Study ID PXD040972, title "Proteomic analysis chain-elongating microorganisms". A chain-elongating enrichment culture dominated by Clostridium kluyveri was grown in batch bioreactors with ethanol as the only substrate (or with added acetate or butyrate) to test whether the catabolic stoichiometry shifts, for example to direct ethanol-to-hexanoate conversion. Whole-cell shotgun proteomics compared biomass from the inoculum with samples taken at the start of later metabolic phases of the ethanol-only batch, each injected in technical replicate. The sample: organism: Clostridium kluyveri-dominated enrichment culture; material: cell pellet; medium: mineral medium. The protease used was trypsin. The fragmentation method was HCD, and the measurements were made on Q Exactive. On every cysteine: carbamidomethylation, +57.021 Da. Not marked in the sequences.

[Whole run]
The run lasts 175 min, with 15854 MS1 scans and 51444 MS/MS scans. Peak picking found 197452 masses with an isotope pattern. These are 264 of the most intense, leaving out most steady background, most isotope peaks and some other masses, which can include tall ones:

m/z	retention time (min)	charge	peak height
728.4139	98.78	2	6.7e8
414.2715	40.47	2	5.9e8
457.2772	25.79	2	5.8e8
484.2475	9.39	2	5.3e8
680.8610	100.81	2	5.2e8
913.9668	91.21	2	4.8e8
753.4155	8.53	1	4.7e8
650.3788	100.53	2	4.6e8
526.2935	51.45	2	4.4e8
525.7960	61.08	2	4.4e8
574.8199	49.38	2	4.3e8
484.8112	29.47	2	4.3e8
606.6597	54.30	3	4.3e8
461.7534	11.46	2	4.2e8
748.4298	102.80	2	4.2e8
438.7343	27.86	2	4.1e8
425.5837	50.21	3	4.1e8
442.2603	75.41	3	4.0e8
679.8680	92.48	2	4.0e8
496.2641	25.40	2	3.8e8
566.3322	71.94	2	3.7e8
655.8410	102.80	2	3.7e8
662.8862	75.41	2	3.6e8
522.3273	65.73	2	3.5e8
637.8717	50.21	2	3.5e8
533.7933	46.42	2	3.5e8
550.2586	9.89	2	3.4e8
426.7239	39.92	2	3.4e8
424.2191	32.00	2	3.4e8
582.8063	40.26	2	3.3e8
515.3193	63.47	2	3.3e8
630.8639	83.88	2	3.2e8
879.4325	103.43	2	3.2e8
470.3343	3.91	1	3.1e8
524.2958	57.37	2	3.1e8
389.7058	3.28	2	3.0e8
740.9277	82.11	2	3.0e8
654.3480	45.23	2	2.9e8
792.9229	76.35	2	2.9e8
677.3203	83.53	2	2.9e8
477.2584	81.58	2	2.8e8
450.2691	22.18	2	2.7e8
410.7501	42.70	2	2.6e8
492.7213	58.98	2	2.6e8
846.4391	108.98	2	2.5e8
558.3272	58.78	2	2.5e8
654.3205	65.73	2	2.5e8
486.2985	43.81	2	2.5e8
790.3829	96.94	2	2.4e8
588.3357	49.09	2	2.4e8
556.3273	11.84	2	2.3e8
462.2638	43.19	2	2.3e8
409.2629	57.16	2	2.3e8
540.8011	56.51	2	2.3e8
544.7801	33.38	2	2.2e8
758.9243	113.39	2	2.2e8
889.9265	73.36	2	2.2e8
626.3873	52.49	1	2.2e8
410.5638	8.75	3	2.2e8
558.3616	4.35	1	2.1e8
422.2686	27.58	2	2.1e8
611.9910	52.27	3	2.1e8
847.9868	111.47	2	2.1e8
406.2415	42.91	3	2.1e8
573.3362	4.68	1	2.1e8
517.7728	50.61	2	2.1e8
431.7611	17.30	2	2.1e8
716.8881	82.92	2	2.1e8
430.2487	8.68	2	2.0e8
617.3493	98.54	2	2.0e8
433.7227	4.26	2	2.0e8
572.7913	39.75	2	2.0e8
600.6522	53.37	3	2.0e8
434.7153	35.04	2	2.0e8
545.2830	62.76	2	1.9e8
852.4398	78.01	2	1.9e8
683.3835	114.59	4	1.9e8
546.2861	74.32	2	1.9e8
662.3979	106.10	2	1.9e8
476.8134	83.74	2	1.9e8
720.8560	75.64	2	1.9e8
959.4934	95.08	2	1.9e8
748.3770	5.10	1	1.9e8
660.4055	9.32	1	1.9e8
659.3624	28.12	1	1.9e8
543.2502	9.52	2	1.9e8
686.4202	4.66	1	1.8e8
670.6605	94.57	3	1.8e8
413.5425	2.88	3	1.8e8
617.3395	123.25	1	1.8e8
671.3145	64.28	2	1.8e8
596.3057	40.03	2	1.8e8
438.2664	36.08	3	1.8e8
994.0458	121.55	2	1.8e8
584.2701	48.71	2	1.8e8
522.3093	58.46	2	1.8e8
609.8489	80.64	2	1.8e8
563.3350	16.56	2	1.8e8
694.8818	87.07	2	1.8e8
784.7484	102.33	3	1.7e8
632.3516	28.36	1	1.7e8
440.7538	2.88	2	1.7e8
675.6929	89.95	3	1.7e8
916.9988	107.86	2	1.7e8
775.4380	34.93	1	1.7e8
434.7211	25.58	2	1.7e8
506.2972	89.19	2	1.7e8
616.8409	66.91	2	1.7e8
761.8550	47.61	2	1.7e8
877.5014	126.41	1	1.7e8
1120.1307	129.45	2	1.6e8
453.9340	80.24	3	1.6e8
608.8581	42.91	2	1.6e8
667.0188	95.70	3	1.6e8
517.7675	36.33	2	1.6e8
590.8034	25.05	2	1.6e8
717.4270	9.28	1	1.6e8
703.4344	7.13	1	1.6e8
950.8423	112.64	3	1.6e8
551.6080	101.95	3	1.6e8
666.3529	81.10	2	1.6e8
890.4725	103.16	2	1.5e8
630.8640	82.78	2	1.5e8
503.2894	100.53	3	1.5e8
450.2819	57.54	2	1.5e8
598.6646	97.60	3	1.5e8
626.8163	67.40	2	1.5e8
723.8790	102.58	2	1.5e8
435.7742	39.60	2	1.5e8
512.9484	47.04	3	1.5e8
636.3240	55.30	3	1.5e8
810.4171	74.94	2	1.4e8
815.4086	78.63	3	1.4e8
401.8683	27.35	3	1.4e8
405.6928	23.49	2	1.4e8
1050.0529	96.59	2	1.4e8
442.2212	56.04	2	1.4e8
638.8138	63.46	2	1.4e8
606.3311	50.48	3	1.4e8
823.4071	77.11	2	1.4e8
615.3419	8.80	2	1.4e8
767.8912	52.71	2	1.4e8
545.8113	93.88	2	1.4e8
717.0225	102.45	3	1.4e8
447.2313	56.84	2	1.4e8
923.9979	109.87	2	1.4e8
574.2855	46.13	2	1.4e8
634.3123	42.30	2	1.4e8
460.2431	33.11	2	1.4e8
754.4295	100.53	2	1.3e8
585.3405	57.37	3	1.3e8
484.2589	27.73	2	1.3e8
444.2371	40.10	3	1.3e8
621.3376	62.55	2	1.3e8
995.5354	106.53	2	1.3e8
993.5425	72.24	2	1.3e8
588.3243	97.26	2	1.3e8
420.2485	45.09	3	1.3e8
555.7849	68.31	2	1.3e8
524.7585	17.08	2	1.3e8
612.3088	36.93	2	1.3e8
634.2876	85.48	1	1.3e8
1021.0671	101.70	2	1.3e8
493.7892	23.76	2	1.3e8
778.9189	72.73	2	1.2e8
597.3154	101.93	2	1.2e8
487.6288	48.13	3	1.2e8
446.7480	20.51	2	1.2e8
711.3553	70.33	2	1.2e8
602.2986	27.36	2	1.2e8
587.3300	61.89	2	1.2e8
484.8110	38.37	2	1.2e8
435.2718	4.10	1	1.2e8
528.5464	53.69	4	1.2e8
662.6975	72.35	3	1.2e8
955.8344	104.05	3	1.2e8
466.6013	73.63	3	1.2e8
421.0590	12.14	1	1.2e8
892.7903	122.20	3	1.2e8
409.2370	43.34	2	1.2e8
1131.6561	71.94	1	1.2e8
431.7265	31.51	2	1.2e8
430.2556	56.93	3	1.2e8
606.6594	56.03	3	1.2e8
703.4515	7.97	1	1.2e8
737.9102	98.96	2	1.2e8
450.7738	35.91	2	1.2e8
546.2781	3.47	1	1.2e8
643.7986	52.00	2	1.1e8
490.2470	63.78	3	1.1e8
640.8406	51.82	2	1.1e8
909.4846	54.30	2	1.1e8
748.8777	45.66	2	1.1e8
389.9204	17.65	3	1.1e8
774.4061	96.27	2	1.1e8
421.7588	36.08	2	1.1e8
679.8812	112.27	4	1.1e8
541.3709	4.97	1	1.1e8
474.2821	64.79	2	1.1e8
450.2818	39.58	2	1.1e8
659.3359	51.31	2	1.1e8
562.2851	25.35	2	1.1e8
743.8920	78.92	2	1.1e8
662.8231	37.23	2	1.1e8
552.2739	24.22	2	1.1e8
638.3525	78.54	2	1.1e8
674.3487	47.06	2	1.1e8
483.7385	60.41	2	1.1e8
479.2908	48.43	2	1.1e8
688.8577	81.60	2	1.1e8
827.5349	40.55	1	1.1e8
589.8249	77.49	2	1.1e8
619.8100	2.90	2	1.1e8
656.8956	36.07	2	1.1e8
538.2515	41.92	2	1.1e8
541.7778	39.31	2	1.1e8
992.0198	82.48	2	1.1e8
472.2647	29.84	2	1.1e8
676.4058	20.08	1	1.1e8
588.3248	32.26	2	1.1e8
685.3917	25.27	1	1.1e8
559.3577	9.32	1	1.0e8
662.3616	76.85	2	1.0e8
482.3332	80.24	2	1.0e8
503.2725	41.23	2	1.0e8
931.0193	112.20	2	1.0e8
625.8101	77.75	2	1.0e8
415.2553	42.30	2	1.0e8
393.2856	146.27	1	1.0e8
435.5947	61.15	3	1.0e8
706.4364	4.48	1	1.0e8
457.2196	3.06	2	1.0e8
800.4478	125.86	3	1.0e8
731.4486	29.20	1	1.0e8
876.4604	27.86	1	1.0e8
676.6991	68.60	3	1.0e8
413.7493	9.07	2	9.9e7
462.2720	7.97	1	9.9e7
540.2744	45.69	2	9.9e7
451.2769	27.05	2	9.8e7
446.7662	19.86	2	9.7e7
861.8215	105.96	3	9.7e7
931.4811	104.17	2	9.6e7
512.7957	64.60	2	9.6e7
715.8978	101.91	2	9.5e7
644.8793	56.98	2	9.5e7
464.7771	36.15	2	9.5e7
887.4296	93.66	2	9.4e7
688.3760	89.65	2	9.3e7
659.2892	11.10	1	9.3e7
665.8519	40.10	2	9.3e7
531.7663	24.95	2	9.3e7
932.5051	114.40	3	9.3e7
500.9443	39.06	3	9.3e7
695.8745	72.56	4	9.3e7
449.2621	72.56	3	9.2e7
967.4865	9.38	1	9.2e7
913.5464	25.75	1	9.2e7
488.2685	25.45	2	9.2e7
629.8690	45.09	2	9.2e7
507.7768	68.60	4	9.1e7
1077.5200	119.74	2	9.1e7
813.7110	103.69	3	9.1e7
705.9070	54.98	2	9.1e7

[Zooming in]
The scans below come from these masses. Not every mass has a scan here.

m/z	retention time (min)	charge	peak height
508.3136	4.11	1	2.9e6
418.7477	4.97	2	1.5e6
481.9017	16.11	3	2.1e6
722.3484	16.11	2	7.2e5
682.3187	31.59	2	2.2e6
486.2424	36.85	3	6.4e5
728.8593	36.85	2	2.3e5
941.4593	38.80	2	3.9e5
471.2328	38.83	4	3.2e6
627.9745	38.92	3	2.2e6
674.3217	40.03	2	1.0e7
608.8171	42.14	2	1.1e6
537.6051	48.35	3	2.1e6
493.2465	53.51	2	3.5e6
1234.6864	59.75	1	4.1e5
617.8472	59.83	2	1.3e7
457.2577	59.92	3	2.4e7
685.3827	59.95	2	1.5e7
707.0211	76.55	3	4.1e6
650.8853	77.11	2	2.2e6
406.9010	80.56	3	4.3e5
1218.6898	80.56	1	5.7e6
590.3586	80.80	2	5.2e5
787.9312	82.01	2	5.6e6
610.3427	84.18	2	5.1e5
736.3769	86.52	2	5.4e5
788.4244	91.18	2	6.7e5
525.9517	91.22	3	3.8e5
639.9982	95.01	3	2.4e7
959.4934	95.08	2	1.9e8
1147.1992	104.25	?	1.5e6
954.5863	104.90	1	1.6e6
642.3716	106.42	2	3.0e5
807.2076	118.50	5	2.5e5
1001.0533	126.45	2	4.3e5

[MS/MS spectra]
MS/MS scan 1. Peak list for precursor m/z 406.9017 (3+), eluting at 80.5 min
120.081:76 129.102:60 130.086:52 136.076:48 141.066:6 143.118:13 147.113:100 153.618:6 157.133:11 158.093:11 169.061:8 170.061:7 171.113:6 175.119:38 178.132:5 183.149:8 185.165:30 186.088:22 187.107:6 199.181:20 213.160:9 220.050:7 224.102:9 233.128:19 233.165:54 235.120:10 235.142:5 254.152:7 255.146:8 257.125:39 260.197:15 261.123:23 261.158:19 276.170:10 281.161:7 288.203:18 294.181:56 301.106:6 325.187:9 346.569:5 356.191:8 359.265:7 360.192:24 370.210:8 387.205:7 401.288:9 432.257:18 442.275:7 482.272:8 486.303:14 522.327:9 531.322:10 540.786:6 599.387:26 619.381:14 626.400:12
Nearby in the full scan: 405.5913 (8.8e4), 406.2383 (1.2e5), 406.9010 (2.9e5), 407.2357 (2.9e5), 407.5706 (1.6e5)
Assignment: ANAIVMPYVIK [0.99]
Fragment assignments: 129.10 y1-H2O | 130.09 y1-NH3 | 136.08 immonium Y | 147.11 y1 | 158.09 a2 | 169.06 b2-NH3 | 186.09 b2 | 257.13 b3 | 260.20 y2 | 359.27 y3 | 360.19 int. PYV | 370.21 b4 | 522.33 y4 | 619.38 y5

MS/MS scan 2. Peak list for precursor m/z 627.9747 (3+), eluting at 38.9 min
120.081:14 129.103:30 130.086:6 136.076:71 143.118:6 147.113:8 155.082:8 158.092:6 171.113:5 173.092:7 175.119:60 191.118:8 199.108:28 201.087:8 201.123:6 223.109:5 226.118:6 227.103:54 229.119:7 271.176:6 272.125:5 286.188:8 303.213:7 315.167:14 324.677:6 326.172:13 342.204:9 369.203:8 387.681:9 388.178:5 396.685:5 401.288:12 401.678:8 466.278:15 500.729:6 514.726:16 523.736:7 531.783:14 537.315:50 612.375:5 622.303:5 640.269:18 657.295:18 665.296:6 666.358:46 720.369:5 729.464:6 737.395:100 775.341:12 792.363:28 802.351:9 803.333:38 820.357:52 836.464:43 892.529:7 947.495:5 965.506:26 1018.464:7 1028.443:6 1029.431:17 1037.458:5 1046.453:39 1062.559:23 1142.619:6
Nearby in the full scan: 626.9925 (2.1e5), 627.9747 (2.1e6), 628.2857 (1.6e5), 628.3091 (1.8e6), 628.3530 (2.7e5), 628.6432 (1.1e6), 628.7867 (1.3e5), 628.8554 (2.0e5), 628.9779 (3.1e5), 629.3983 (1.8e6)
Assignment: QADREGYPEVAEAYKR [0.99]
Fragment assignments: 136.08 immonium Y | 143.12 int. VA-CO | 158.09 y1-NH3 | 171.11 int. VA | 173.09 int. AE-CO | 175.12 y1 | 199.11 int. PE-CO | 201.09 int. AE | 201.12 int. EV-CO | 227.10 int. PE | 229.12 int. EV | 272.13 int. AEA | 286.19 y2-NH3 | 303.21 y2 | 324.68 y5-H2O^2 | 326.17 int. PEV | 369.20 y6^2 | 401.68 b7-H2O^2 | 466.28 y3 | 514.73 b9-H2O^2 | 523.74 b9^2 | 531.78 y9^2 | 537.32 y4 | 622.30 precursor-NH3^3 | 640.27 b6-NH3 | 657.30 b6 | 666.36 y5 | 720.37 y6-NH3 | 737.40 y6 | 792.36 a7 | 802.35 b7-H2O | 803.33 b7-NH3 | 820.36 b7 | 836.46 y7 | 947.50 y8-H2O | 965.51 y8 | 1018.46 a9 | 1028.44 b9-H2O | 1029.43 b9-NH3 | 1046.45 b9 | 1062.56 y9

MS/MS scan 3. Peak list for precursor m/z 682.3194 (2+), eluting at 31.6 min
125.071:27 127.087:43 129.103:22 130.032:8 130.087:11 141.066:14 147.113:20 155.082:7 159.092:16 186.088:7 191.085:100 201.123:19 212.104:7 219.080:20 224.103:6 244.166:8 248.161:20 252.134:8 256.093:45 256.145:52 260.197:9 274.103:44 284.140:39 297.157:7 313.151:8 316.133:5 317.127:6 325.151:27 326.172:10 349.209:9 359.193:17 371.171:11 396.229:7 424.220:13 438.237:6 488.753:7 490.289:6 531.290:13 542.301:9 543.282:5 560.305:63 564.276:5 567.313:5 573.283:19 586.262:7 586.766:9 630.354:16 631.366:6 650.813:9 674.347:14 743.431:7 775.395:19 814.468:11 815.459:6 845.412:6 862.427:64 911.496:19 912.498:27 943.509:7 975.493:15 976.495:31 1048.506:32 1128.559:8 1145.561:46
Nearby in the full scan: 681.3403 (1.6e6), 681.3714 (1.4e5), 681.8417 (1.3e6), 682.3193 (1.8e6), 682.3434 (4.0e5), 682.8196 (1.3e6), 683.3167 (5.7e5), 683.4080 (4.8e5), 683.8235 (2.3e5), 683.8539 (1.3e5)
Assignment: M(ox)APWSTNPNTTK [0.99]
Fragment assignments: 129.10 y1-H2O | 130.09 y1-NH3 | 147.11 y1 | 155.08 b2-CH4SO | 159.09 immonium W | 191.09 a2 | 212.10 int. NP | 219.08 b2 | 248.16 y2 | 252.13 b3-CH4SO | 256.15 int. PW-CO | 284.14 int. PW | 313.15 int. TNP | 316.13 b3 | 349.21 y3 | 371.17 int. PWS | 543.28 y5-NH3 | 560.31 y5 | 564.28 y10-H2O^2 | 573.28 y10^2 | 586.26 int. PWSTN | 674.35 y6 | 775.40 y7 | 862.43 y8 | 1048.51 y9 | 1145.56 y10

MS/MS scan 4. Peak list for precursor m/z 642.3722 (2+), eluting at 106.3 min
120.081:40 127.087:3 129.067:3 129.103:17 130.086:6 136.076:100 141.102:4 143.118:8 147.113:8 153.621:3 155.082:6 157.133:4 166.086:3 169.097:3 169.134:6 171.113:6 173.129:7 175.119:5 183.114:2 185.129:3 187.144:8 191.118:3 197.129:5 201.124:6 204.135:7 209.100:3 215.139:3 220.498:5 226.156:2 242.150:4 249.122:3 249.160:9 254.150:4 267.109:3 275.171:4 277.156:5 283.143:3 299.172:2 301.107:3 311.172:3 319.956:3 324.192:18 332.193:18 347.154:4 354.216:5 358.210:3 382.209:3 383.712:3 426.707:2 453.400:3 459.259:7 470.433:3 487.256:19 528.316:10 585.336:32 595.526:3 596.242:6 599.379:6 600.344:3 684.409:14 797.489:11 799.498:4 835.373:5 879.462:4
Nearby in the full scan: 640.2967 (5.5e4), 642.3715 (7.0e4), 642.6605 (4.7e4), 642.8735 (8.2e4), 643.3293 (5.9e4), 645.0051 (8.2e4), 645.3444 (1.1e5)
Assignment: (pyro)-QVLYLVGPVGAGK [0.99]
Fragment assignments: 127.09 int. GP-CO | 129.07 int. GA | 129.10 y1-H2O | 130.09 y1-NH3 | 136.08 immonium Y | 147.11 y1 | 155.08 int. GP | 169.13 int. PV-CO | 183.11 a2 | 197.13 int. PV | 204.14 y2 | 249.16 int. LY-CO | 254.15 int. VGP | 275.17 y3 | 277.16 int. LY | 311.17 int. GPVG | 324.19 b3 | 332.19 y4 | 382.21 int. PVGAG | 459.26 a4 | 487.26 b4 | 528.32 y6 | 585.34 y7 | 600.34 b5 | 684.41 y8 | 797.49 y9

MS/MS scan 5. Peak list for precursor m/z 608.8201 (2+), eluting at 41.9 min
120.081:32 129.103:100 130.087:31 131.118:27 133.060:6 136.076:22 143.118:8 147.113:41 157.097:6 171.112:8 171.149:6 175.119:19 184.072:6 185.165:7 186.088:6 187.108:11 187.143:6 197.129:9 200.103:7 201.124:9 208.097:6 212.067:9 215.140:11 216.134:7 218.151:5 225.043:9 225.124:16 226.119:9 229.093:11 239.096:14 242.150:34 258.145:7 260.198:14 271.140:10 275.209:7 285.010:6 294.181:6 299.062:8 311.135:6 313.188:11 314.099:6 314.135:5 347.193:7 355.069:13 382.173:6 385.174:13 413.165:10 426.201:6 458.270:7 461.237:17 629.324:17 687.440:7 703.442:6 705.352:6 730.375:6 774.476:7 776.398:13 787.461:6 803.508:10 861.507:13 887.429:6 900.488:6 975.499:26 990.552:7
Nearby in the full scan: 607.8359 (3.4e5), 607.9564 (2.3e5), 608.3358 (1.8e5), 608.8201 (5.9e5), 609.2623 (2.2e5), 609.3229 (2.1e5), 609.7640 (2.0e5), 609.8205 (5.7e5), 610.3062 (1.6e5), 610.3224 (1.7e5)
Assignment: LQAQAMINAEK [0.98]
Fragment assignments: 129.10 y1-H2O | 130.09 y1-NH3 | 147.11 y1 | 225.12 b2-NH3 | 242.15 b2 | 258.15 y2-H2O | 271.14 int. AQA | 313.19 b3 | 347.19 y3 | 461.24 y4 | 776.40 y7 | 887.43 y8-NH3 | 975.50 y9

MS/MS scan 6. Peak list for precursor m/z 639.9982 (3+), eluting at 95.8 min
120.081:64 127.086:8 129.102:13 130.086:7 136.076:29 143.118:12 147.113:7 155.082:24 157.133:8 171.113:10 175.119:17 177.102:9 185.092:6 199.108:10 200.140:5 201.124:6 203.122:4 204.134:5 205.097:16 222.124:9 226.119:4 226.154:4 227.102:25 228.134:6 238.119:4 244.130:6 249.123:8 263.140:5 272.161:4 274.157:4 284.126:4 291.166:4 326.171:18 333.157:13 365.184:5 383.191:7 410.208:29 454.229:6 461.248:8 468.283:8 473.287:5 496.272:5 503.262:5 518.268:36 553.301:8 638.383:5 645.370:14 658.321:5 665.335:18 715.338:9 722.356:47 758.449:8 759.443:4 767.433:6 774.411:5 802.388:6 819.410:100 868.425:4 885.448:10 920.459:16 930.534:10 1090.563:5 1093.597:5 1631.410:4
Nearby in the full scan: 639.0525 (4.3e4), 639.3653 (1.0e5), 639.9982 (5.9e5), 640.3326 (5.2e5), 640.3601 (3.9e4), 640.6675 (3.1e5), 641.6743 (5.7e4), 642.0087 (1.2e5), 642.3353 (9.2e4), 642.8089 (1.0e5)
Assignment: FGQPEVGLGITPGFGGTQR [0.99]
Fragment assignments: 120.08 immonium F | 127.09 int. PG-CO | 143.12 int. GL-CO | 155.08 int. PG | 171.11 int. GL | 175.12 y1 | 177.10 a2 | 199.11 int. TP | 205.10 b2 | 222.12 y4-H2O^2 | 226.12 int. QP | 227.10 int. PE | 228.13 int. GLG | 272.16 int. GIT | 326.17 int. PEV | 333.16 b3 | 383.19 int. PEVG | 410.21 y8^2 | 454.23 int. QPEV | 461.25 y4 | 518.27 y5 | 553.30 int. PEVGLG | 658.32 b6 | 665.34 y6 | 715.34 b7 | 722.36 y7 | 802.39 y8-NH3 | 819.41 y8 | 868.43 b9-NH3 | 885.45 b9 | 920.46 y9 | 1090.56 y11

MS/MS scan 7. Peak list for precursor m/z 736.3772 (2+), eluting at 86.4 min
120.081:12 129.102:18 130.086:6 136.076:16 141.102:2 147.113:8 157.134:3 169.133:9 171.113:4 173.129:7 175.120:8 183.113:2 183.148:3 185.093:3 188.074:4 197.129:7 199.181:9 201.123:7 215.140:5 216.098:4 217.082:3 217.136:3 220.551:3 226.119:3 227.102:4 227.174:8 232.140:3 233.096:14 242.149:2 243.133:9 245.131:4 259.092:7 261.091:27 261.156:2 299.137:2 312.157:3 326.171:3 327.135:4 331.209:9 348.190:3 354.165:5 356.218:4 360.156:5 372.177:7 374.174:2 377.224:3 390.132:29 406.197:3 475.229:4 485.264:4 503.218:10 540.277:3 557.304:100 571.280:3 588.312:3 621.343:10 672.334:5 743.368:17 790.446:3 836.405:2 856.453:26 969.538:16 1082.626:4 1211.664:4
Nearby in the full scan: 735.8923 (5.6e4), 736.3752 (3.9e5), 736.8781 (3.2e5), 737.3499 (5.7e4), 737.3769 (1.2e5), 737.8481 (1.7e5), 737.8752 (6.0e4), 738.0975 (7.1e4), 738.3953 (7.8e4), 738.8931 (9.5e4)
Assignment: MEELLIADPEVGR [0.99]
Fragment assignments: 175.12 y1 | 199.18 int. LL-CO | 215.14 int. EL-CO | 227.10 int. PE | 227.17 int. LL | 232.14 y2 | 233.10 a2 | 243.13 int. EL | 259.09 int. EE | 261.09 b2 | 326.17 int. PEV | 331.21 y3 | 354.17 int. EEL-H2O | 356.22 int. ELL | 372.18 int. EEL | 390.13 b3 | 485.26 int. EELL | 503.22 b4 | 540.28 y5-NH3 | 557.30 y5 | 672.33 y6 | 743.37 y7 | 856.45 y8 | 969.54 y9 | 1082.63 y10 | 1211.66 y11

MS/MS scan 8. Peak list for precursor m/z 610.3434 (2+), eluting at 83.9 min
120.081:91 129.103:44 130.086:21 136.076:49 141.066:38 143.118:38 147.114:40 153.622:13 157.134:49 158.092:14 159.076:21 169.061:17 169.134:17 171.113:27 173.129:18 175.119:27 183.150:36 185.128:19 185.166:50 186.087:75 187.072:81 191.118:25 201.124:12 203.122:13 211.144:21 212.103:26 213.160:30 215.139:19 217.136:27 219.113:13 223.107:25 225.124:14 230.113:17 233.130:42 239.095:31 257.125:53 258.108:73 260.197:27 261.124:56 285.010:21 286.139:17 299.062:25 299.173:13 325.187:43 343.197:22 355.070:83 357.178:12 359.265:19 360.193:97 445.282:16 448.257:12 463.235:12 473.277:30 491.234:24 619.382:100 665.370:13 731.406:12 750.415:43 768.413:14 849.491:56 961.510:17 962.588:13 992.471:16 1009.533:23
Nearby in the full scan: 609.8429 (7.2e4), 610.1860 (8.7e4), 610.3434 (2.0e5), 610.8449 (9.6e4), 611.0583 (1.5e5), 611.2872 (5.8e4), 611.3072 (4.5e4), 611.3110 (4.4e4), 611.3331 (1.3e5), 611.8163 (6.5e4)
Against scan 1, this peptide measures about 0.99 Da heavier. Shared peaks include that scan's y1, y2, y3 and y5. Shifted by that mass: that scan's b2 to 187.07, b3 to 258.11.
Assignment: AN(deam)AIVMPYVIK [0.85]; or ANAIVMPYVIK at M+1 [0.10]
Fragment assignments (first sequence): 129.10 y1-H2O | 130.09 y1-NH3 | 136.08 immonium Y | 147.11 y1 | 159.08 a2 | 169.06 b2-H2O | 187.07 b2 | 230.11 a3 | 258.11 b3 | 260.20 y2 | 359.27 y3 | 360.19 int. PYV | 473.28 y8-NH3^2 | 491.23 int. VMPY | 619.38 y5 | 750.42 y6 | 849.49 y7

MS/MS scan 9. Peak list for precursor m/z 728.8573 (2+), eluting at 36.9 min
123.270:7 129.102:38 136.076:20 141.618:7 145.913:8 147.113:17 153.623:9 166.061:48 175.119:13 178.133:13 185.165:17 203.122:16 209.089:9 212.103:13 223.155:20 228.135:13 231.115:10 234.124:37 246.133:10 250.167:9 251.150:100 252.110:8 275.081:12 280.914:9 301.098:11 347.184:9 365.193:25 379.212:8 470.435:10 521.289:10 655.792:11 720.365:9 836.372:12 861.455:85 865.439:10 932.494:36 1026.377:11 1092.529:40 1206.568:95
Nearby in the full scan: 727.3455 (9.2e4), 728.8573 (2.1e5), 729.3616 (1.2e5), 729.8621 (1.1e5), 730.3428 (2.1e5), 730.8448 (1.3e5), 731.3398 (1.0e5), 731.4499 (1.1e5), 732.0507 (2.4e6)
Assignment: IHNCAPTAAAAFGR [0.99]
Fragment assignments: 175.12 y1 | 223.16 a2 | 251.15 b2 | 252.11 int. HN | 275.08 int. NC | 347.18 b3-H2O | 365.19 b3 | 379.21 y3 | 521.29 y5 | 861.46 y9 | 932.49 y10 | 1092.53 y11 | 1206.57 y12

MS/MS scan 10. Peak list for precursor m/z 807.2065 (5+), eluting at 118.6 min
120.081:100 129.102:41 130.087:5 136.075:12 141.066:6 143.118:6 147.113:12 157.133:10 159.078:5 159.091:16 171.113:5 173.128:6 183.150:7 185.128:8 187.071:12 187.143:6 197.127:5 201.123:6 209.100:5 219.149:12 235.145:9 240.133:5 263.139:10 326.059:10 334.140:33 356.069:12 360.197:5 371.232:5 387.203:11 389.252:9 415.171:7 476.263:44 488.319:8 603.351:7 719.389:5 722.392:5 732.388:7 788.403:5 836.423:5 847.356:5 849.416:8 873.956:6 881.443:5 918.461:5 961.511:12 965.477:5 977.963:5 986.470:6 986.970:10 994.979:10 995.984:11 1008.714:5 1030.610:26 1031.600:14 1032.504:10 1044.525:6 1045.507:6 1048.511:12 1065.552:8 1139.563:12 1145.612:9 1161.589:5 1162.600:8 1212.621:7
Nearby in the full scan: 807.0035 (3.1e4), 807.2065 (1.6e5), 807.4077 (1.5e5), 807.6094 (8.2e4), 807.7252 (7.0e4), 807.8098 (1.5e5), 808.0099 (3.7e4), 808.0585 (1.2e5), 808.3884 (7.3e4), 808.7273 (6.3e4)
Assignment: no peptide assigned

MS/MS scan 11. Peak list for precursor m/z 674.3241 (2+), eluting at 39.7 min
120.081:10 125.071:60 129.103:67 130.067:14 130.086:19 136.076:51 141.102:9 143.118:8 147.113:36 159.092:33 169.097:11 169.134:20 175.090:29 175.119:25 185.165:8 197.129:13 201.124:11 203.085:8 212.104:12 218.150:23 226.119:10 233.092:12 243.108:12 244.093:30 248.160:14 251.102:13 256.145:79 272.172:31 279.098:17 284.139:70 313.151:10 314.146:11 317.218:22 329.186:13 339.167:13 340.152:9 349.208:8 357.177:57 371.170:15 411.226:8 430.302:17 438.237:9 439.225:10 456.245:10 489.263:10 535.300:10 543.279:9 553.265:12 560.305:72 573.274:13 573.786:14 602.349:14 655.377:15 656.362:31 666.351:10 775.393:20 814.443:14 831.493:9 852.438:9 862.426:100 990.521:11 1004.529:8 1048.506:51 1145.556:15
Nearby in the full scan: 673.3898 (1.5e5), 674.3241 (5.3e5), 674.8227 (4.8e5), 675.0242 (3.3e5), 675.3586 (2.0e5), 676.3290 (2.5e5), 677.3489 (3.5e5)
Compared with scan 3, the neutral mass is about 15.99 Da lighter. Shared peaks include scan 3's y1, y2, y3, y5, y7, y8, y9 and y10. Moved by the same mass: scan 3's b2 to 203.09.
Assignment: MAPWSTNPNTTK [0.99]
Fragment assignments: 129.10 y1-H2O | 130.09 y1-NH3 | 147.11 y1 | 159.09 immonium W | 175.09 a2 | 203.09 b2 | 248.16 y2 | 313.15 int. TNP | 349.21 y3 | 371.17 int. PWS | 543.28 y5-NH3 | 560.31 y5 | 775.39 y7 | 862.43 y8 | 1048.51 y9 | 1145.56 y10

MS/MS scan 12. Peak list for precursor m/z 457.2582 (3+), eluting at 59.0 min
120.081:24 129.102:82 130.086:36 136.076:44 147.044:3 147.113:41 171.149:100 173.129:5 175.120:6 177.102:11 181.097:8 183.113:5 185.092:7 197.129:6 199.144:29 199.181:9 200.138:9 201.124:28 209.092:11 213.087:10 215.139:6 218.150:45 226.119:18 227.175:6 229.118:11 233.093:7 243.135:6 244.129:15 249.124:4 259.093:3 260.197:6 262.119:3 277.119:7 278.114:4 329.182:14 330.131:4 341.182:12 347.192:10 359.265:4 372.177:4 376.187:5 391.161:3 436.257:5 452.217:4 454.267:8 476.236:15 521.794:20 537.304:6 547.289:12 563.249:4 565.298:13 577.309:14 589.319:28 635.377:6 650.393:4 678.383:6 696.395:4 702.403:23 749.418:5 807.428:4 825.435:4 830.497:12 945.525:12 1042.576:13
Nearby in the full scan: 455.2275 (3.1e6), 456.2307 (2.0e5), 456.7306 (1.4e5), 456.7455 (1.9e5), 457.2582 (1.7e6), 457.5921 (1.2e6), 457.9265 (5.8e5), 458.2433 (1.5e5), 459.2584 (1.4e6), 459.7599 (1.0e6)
Assignment: VVEPDKLLEEAK [0.99]
Fragment assignments: 129.10 y1-H2O | 130.09 y1-NH3 | 147.11 y1 | 171.15 a2 | 185.09 int. PD-CO | 199.14 b2 | 199.18 int. LL-CO | 200.14 y2-H2O | 201.12 y2-NH3 | 213.09 int. PD | 215.14 int. LE-CO | 218.15 y2 | 227.18 int. LL | 229.12 int. VE | 243.14 int. LE | 244.13 int. DK | 259.09 int. EE | 329.18 y3-H2O | 330.13 int. EEA | 341.18 int. PDK | 347.19 y3 | 372.18 int. LEE | 454.27 int. PDKL | 476.24 y4 | 521.79 y9^2 | 577.31 y10-H2O^2 | 589.32 y5 | 696.40 int. PDKLLE | 702.40 y6 | 830.50 y7 | 945.53 y8 | 1042.58 y9

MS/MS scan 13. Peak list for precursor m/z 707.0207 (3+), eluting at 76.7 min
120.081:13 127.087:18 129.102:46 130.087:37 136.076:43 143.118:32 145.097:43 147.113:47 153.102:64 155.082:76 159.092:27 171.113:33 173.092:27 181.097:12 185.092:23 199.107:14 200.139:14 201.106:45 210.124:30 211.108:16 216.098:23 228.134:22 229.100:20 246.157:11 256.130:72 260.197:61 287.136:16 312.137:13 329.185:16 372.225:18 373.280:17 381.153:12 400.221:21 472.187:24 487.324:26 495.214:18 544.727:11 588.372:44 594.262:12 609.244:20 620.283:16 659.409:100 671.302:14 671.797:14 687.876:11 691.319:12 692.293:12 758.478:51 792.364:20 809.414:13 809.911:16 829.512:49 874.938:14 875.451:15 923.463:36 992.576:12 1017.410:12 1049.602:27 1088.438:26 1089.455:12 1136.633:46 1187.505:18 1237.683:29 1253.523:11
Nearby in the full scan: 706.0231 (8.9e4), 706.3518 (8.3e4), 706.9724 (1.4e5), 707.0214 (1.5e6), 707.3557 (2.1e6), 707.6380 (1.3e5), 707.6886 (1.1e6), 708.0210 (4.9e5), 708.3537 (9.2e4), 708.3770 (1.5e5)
Assignment: ATTPM(ox)GADHTAGYAVATNILK [0.65]; or ATTPMGADH(ox)TAGYAVATNILK [0.35]
Fragment assignments (first sequence): 129.10 y1-H2O | 130.09 y1-NH3 | 136.08 immonium Y | 143.12 int. AV-CO | 145.10 a2 | 147.11 y1 | 155.08 b2-H2O | 171.11 int. AV | 173.09 b2 | 181.10 int. TP-H2O | 199.11 int. TP | 200.14 int. NI-CO | 216.10 int. TN | 228.13 int. NI | 256.13 b3-H2O | 260.20 y2 | 287.14 int. ATN | 329.19 int. TNI | 373.28 y3 | 381.15 int. GADH | 400.22 int. ATNI | 487.32 y4 | 588.37 y5 | 659.41 y6 | 758.48 y7 | 829.51 y8 | 874.94 y17^2 | 923.46 y18^2 | 992.58 y9 | 1049.60 y10

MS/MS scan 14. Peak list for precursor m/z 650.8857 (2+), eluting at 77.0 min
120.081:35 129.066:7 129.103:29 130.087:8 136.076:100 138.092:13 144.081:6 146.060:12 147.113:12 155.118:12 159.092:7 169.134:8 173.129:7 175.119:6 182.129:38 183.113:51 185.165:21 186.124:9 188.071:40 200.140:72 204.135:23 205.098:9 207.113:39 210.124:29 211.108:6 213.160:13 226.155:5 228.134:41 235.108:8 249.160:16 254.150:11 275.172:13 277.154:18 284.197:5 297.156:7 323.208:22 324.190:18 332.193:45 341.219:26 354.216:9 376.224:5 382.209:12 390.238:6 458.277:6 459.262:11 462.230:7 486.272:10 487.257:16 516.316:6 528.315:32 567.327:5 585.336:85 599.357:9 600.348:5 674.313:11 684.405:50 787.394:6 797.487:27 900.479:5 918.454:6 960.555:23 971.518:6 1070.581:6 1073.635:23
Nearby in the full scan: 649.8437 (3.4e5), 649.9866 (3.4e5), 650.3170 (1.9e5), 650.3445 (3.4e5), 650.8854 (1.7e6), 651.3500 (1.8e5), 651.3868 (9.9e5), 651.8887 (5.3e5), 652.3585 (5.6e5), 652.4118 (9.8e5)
Relative to scan 4, the neutral mass is about 17.03 Da heavier. Recurring here: scan 4's y1, y2, y3, y4, y6, y7, y8 and y9. Shifted by that mass: scan 4's b3 to 341.22.
Assignment: QVLYLVGPVGAGK [0.99]
Fragment assignments: 129.07 int. GA | 129.10 y1-H2O | 130.09 y1-NH3 | 136.08 immonium Y | 147.11 y1 | 185.17 int. VL-CO | 186.12 y2-H2O | 200.14 a2 | 204.14 y2 | 210.12 b2-H2O | 211.11 b2-NH3 | 213.16 int. VL | 228.13 b2 | 249.16 int. LY-CO | 254.15 int. VGP | 275.17 y3 | 277.15 int. LY | 323.21 b3-H2O | 324.19 b3-NH3 | 332.19 y4 | 341.22 b3 | 376.22 int. VLY | 382.21 int. PVGAG | 390.24 int. LYL | 486.27 b4-H2O | 487.26 b4-NH3 | 528.32 y6 | 585.34 y7 | 599.36 b5-H2O | 684.41 y8 | 797.49 y9 | 960.56 y10 | 1073.64 y11

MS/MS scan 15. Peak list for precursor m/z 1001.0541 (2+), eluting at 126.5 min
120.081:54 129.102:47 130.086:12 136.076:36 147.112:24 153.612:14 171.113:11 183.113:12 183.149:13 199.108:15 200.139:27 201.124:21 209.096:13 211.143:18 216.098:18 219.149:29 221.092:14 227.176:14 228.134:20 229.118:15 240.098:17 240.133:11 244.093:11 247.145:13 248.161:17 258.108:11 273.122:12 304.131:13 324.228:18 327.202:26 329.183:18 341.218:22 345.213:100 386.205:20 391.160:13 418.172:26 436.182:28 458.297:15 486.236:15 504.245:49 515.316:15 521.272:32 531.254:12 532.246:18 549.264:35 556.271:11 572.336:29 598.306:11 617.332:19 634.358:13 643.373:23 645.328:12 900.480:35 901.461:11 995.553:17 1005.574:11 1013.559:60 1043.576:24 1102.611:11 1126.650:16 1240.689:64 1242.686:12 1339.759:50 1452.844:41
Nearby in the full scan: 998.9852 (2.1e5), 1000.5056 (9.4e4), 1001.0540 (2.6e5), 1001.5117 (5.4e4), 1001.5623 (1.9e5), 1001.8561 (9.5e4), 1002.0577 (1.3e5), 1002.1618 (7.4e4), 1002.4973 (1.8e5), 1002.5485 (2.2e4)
Assignment: YGTNILINILNEAGGLPTK [0.99]
Fragment assignments: 129.10 y1-H2O | 130.09 y1-NH3 | 136.08 immonium Y | 147.11 y1 | 221.09 b2 | 228.13 int. GGL | 240.10 int. EAG-H2O | 248.16 y2 | 258.11 int. EAG | 273.12 int. GTN | 304.13 b3-H2O | 327.20 y3-H2O | 329.18 int. TNI | 341.22 int. NIL | 345.21 y3 | 386.21 int. GTNI | 418.17 b4-H2O | 436.18 b4 | 458.30 y4 | 515.32 y5 | 521.27 a5 | 531.25 b5-H2O | 532.25 b5-NH3 | 549.26 b5 | 572.34 y6 | 643.37 y7 | 645.33 b6-NH3 | 1339.76 y13 | 1452.84 y14

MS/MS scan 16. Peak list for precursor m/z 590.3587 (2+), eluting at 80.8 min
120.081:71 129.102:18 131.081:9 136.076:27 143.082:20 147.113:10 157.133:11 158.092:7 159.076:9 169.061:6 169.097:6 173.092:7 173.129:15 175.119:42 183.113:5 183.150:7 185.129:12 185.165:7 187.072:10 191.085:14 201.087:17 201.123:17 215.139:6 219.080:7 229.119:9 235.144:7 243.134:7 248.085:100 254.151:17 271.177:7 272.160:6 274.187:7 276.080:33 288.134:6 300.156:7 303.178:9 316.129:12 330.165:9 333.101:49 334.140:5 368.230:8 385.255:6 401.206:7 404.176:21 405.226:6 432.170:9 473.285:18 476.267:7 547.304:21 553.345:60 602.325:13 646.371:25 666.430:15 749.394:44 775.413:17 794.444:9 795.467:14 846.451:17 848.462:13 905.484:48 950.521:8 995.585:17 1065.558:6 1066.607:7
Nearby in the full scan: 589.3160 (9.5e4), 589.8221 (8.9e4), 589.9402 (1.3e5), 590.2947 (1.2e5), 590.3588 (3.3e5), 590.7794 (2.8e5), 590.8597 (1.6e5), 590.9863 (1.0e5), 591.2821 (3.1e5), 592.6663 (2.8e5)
Assignment: IASLEIPAPIR [0.99]
Fragment assignments: 157.13 a2 | 158.09 y1-NH3 | 175.12 y1 | 185.13 b2 | 254.15 b3-H2O | 271.18 y2-NH3 | 272.16 b3 | 330.17 int. SLE | 368.23 y3-NH3 | 385.26 y3 | 401.21 int. ASLE | 553.35 y5 | 666.43 y6 | 795.47 b8 | 995.59 y9

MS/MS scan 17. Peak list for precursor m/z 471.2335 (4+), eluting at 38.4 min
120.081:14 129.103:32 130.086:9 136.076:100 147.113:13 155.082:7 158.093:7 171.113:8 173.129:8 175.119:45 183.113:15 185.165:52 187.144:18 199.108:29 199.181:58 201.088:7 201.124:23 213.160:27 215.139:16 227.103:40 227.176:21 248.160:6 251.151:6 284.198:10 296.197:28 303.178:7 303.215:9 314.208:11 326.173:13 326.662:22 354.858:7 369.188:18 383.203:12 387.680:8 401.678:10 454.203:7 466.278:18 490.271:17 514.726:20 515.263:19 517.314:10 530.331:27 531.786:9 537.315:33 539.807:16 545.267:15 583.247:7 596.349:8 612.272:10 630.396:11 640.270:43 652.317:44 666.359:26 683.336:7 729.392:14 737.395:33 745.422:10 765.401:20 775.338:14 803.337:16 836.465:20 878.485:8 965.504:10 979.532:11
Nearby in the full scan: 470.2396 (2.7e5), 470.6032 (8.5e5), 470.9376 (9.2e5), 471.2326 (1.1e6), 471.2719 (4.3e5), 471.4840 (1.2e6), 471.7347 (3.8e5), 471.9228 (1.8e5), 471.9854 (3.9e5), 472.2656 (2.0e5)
Same neutral mass as scan 2, in a different charge state and at about the same time. Recurring here: that scan's y2, y3, y4, y5, y6, y7, y8 and y9^2.
Assignment: QADREGYPEVAEAYKR [0.99]
Fragment assignments: 136.08 immonium Y | 158.09 y1-NH3 | 175.12 y1 | 303.22 y2 | 326.17 int. PEV | 354.86 y9^3 | 401.68 b7-H2O^2 | 454.20 b4-NH3 | 466.28 y3 | 514.73 b9-H2O^2 | 531.79 y9^2 | 537.32 y4 | 583.25 b5-NH3 | 640.27 b6-NH3 | 666.36 y5 | 737.40 y6 | 803.34 b7-NH3 | 836.47 y7 | 965.50 y8

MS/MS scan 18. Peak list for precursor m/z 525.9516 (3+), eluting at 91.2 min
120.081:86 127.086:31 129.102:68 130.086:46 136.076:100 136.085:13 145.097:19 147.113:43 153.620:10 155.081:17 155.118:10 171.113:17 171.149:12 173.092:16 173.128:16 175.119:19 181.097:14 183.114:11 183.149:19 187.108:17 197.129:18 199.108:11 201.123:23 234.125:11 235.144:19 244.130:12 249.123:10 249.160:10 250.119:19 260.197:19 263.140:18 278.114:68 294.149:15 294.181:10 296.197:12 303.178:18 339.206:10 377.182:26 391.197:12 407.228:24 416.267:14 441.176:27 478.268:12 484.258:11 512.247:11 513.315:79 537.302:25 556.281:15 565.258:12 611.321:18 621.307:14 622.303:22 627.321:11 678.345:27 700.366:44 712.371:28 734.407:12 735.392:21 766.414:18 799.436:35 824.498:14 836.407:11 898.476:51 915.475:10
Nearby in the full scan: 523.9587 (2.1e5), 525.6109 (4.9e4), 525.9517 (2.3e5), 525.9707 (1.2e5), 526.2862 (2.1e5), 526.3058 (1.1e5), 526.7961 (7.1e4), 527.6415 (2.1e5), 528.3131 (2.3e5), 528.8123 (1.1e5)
Assignment: N(deam)KFSSIVVYNYIK [0.98]
Fragment assignments: 120.08 immonium F | 129.10 y1-H2O | 130.09 y1-NH3 | 136.08 immonium Y | 147.11 y1 | 244.13 b2 | 260.20 y2 | 377.18 int. VYN | 391.20 b3 | 441.18 int. YNY | 537.30 y4 | 565.26 b5 | 678.35 b6 | 700.37 y5 | 799.44 y6

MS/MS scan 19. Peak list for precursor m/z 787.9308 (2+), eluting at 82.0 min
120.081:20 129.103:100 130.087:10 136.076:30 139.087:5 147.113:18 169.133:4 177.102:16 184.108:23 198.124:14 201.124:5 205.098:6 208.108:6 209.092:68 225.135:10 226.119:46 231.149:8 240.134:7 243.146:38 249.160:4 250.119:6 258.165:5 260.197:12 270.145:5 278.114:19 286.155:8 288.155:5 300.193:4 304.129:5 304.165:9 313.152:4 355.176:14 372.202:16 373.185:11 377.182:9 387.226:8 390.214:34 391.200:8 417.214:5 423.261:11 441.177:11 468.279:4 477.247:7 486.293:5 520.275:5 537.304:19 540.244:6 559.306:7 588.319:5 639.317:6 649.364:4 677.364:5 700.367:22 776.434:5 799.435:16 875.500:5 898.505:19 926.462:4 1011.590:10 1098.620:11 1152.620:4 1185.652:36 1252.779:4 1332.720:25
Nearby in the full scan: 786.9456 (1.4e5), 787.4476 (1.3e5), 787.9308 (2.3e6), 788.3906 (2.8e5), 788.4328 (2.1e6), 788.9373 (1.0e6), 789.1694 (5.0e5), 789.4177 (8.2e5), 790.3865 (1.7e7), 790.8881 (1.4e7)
Compared with scan 18, the neutral mass is about 0.99 Da lighter. Recurring here: that scan's y1, y2, y4, y5 and y6. Shifted by that mass: scan 18's b2 to 243.15, b3 to 390.21, b6 to 677.36.
Assignment: NKFSSIVVYNYIK [0.99]
Fragment assignments: 120.08 immonium F | 129.10 y1-H2O | 130.09 y1-NH3 | 136.08 immonium Y | 147.11 y1 | 201.12 int. SI | 225.14 b2-H2O | 226.12 b2-NH3 | 243.15 b2 | 250.12 int. YN-CO | 260.20 y2 | 270.15 int. SSI-H2O | 278.11 int. YN | 288.16 int. SSI | 300.19 int. SIV | 372.20 b3-H2O | 373.19 b3-NH3 | 377.18 int. VYN | 387.23 int. SSIV | 390.21 b3 | 391.20 int. NYI | 423.26 y3 | 441.18 int. YNY | 477.25 b4 | 520.28 y4-NH3 | 537.30 y4 | 540.24 int. VYNY | 649.36 a6 | 677.36 b6 | 700.37 y5 | 776.43 b7 | 799.44 y6 | 875.50 b8 | 898.51 y7 | 1011.59 y8 | 1098.62 y9 | 1185.65 y10 | 1332.72 y11

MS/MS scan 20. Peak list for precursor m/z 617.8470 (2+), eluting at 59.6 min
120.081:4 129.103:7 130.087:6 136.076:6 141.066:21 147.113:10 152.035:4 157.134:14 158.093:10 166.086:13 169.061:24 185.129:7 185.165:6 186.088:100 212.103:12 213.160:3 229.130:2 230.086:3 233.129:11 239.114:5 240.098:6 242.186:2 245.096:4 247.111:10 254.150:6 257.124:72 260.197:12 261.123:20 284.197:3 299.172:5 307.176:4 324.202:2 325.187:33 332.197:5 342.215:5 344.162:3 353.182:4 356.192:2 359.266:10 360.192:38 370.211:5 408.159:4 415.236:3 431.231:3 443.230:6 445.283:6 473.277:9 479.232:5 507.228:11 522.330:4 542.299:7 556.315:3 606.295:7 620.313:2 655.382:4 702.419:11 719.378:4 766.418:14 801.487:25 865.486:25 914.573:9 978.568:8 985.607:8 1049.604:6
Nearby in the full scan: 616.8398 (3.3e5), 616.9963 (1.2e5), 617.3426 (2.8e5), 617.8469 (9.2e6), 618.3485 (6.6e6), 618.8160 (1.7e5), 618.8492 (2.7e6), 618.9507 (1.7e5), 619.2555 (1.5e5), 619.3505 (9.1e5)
Compared with scan 1, the neutral mass is about 16.00 Da heavier. The peaks in common include that scan's b2, b3, b4, y1, y2, y3 and y4.
Assignment: ANAIVM(ox)PYVIK [0.99]
Fragment assignments: 129.10 y1-H2O | 130.09 y1-NH3 | 136.08 immonium Y | 147.11 y1 | 157.13 int. AI-CO | 158.09 a2 | 169.06 b2-NH3 | 185.13 int. AI | 185.17 int. IV-CO | 186.09 b2 | 213.16 int. IV | 229.13 a3 | 233.13 int. PY-CO | 239.11 b3-H2O | 240.10 b3-NH3 | 242.19 y2-H2O | 245.10 int. M(ox)P | 247.11 int. VM(ox) | 257.12 b3 | 260.20 y2 | 261.12 int. PY | 284.20 int. AIV | 299.17 int. NAI | 342.22 a4 | 344.16 int. VM(ox)P | 353.18 b4-NH3 | 359.27 y3 | 360.19 int. PYV | 370.21 b4 | 408.16 int. M(ox)PY | 431.23 int. AIVM(ox) | 473.28 int. PYVI | 507.23 int. VM(ox)PY | 522.33 y4 | 702.42 y6-CH4SO | 766.42 y6 | 801.49 y7-CH4SO | 865.49 y7 | 914.57 y8-CH4SO | 978.57 y8 | 985.61 y9-CH4SO | 1049.60 y9

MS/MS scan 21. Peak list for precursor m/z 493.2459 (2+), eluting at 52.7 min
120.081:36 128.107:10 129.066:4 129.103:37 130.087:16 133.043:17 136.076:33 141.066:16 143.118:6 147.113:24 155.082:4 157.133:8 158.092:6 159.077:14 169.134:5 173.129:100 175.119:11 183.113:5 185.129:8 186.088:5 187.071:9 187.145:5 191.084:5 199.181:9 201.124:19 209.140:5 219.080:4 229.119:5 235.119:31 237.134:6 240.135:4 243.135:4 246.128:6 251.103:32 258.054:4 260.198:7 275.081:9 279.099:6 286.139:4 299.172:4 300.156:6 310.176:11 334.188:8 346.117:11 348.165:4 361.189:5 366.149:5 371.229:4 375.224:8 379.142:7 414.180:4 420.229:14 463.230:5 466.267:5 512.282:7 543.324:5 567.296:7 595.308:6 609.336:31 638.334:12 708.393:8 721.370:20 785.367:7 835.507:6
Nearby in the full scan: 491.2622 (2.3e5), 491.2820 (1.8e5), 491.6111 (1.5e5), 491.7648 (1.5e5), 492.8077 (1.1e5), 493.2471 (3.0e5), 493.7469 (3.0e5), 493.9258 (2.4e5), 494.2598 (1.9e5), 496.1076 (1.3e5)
Assignment: SIM(ox)AFCLK [0.99]
Fragment assignments: 120.08 immonium F | 129.10 y1-H2O | 130.09 y1-NH3 | 133.04 immonium C(cam) | 147.11 y1 | 173.13 a2 | 183.11 b2-H2O | 201.12 b2 | 260.20 y2 | 366.15 int. M(ox)AF | 379.14 int. AFC | 420.23 y3 | 567.30 y4 | 638.33 y5 | 721.37 y6-CH4SO | 785.37 y6

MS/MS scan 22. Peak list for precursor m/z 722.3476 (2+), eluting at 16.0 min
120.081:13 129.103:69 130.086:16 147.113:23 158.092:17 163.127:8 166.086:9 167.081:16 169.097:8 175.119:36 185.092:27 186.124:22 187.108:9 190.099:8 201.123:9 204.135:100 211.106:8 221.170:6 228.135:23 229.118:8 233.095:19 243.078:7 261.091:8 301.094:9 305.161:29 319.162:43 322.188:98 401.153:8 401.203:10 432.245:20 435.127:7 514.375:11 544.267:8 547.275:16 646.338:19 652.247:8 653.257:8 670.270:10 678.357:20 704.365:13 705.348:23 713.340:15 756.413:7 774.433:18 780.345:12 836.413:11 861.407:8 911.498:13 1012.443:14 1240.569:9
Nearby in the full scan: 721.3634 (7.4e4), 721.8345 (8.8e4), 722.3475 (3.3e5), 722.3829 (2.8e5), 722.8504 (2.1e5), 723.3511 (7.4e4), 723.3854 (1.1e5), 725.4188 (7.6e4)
Assignment: EMGTNHKVN(deam)IDGK [0.99]
Fragment assignments: 129.10 y1-H2O | 130.09 y1-NH3 | 147.11 y1 | 186.12 y2-H2O | 187.11 y2-NH3 | 201.12 int. N(deam)I-CO | 204.14 y2 | 229.12 int. N(deam)I | 233.10 a2 | 243.08 b2-H2O | 261.09 b2 | 319.16 y3 | 401.15 b4-H2O | 432.25 y4 | 547.28 y5 | 646.34 y6 | 652.25 b6-H2O | 670.27 b6 | 713.34 precursor-H2O^2 | 774.43 y7 | 780.35 b7-H2O | 911.50 y8 | 1012.44 b9 | 1240.57 b11

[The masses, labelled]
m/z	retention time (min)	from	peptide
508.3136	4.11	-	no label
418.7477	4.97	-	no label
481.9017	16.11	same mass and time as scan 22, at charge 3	EMGTNHKVN(deam)IDGK
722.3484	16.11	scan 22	EMGTNHKVN(deam)IDGK
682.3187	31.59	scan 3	M(ox)APWSTNPNTTK
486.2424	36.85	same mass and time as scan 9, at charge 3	IHNCAPTAAAAFGR
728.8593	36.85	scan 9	IHNCAPTAAAAFGR
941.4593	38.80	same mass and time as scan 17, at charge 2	QADREGYPEVAEAYKR
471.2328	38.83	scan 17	QADREGYPEVAEAYKR
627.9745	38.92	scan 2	QADREGYPEVAEAYKR
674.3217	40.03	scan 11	MAPWSTNPNTTK
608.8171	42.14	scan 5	LQAQAMINAEK
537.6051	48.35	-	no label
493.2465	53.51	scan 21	SIM(ox)AFCLK
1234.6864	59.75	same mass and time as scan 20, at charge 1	ANAIVM(ox)PYVIK
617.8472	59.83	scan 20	ANAIVM(ox)PYVIK
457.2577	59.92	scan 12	VVEPDKLLEEAK
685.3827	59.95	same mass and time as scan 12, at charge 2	VVEPDKLLEEAK
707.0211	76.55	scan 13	ATTPM(ox)GADHTAGYAVATNILK (site uncertain)
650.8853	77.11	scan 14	QVLYLVGPVGAGK
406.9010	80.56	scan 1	ANAIVMPYVIK
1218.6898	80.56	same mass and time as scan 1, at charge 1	ANAIVMPYVIK
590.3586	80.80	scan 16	IASLEIPAPIR
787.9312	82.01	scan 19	NKFSSIVVYNYIK
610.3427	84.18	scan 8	AN(deam)AIVMPYVIK
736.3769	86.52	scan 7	MEELLIADPEVGR
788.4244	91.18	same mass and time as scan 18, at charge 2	N(deam)KFSSIVVYNYIK
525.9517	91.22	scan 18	N(deam)KFSSIVVYNYIK
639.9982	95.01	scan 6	FGQPEVGLGITPGFGGTQR
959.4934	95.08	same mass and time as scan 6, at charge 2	FGQPEVGLGITPGFGGTQR
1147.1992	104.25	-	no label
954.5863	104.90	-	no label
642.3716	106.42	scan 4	(pyro)-QVLYLVGPVGAGK
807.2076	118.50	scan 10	no label
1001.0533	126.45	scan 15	YGTNILINILNEAGGLPTK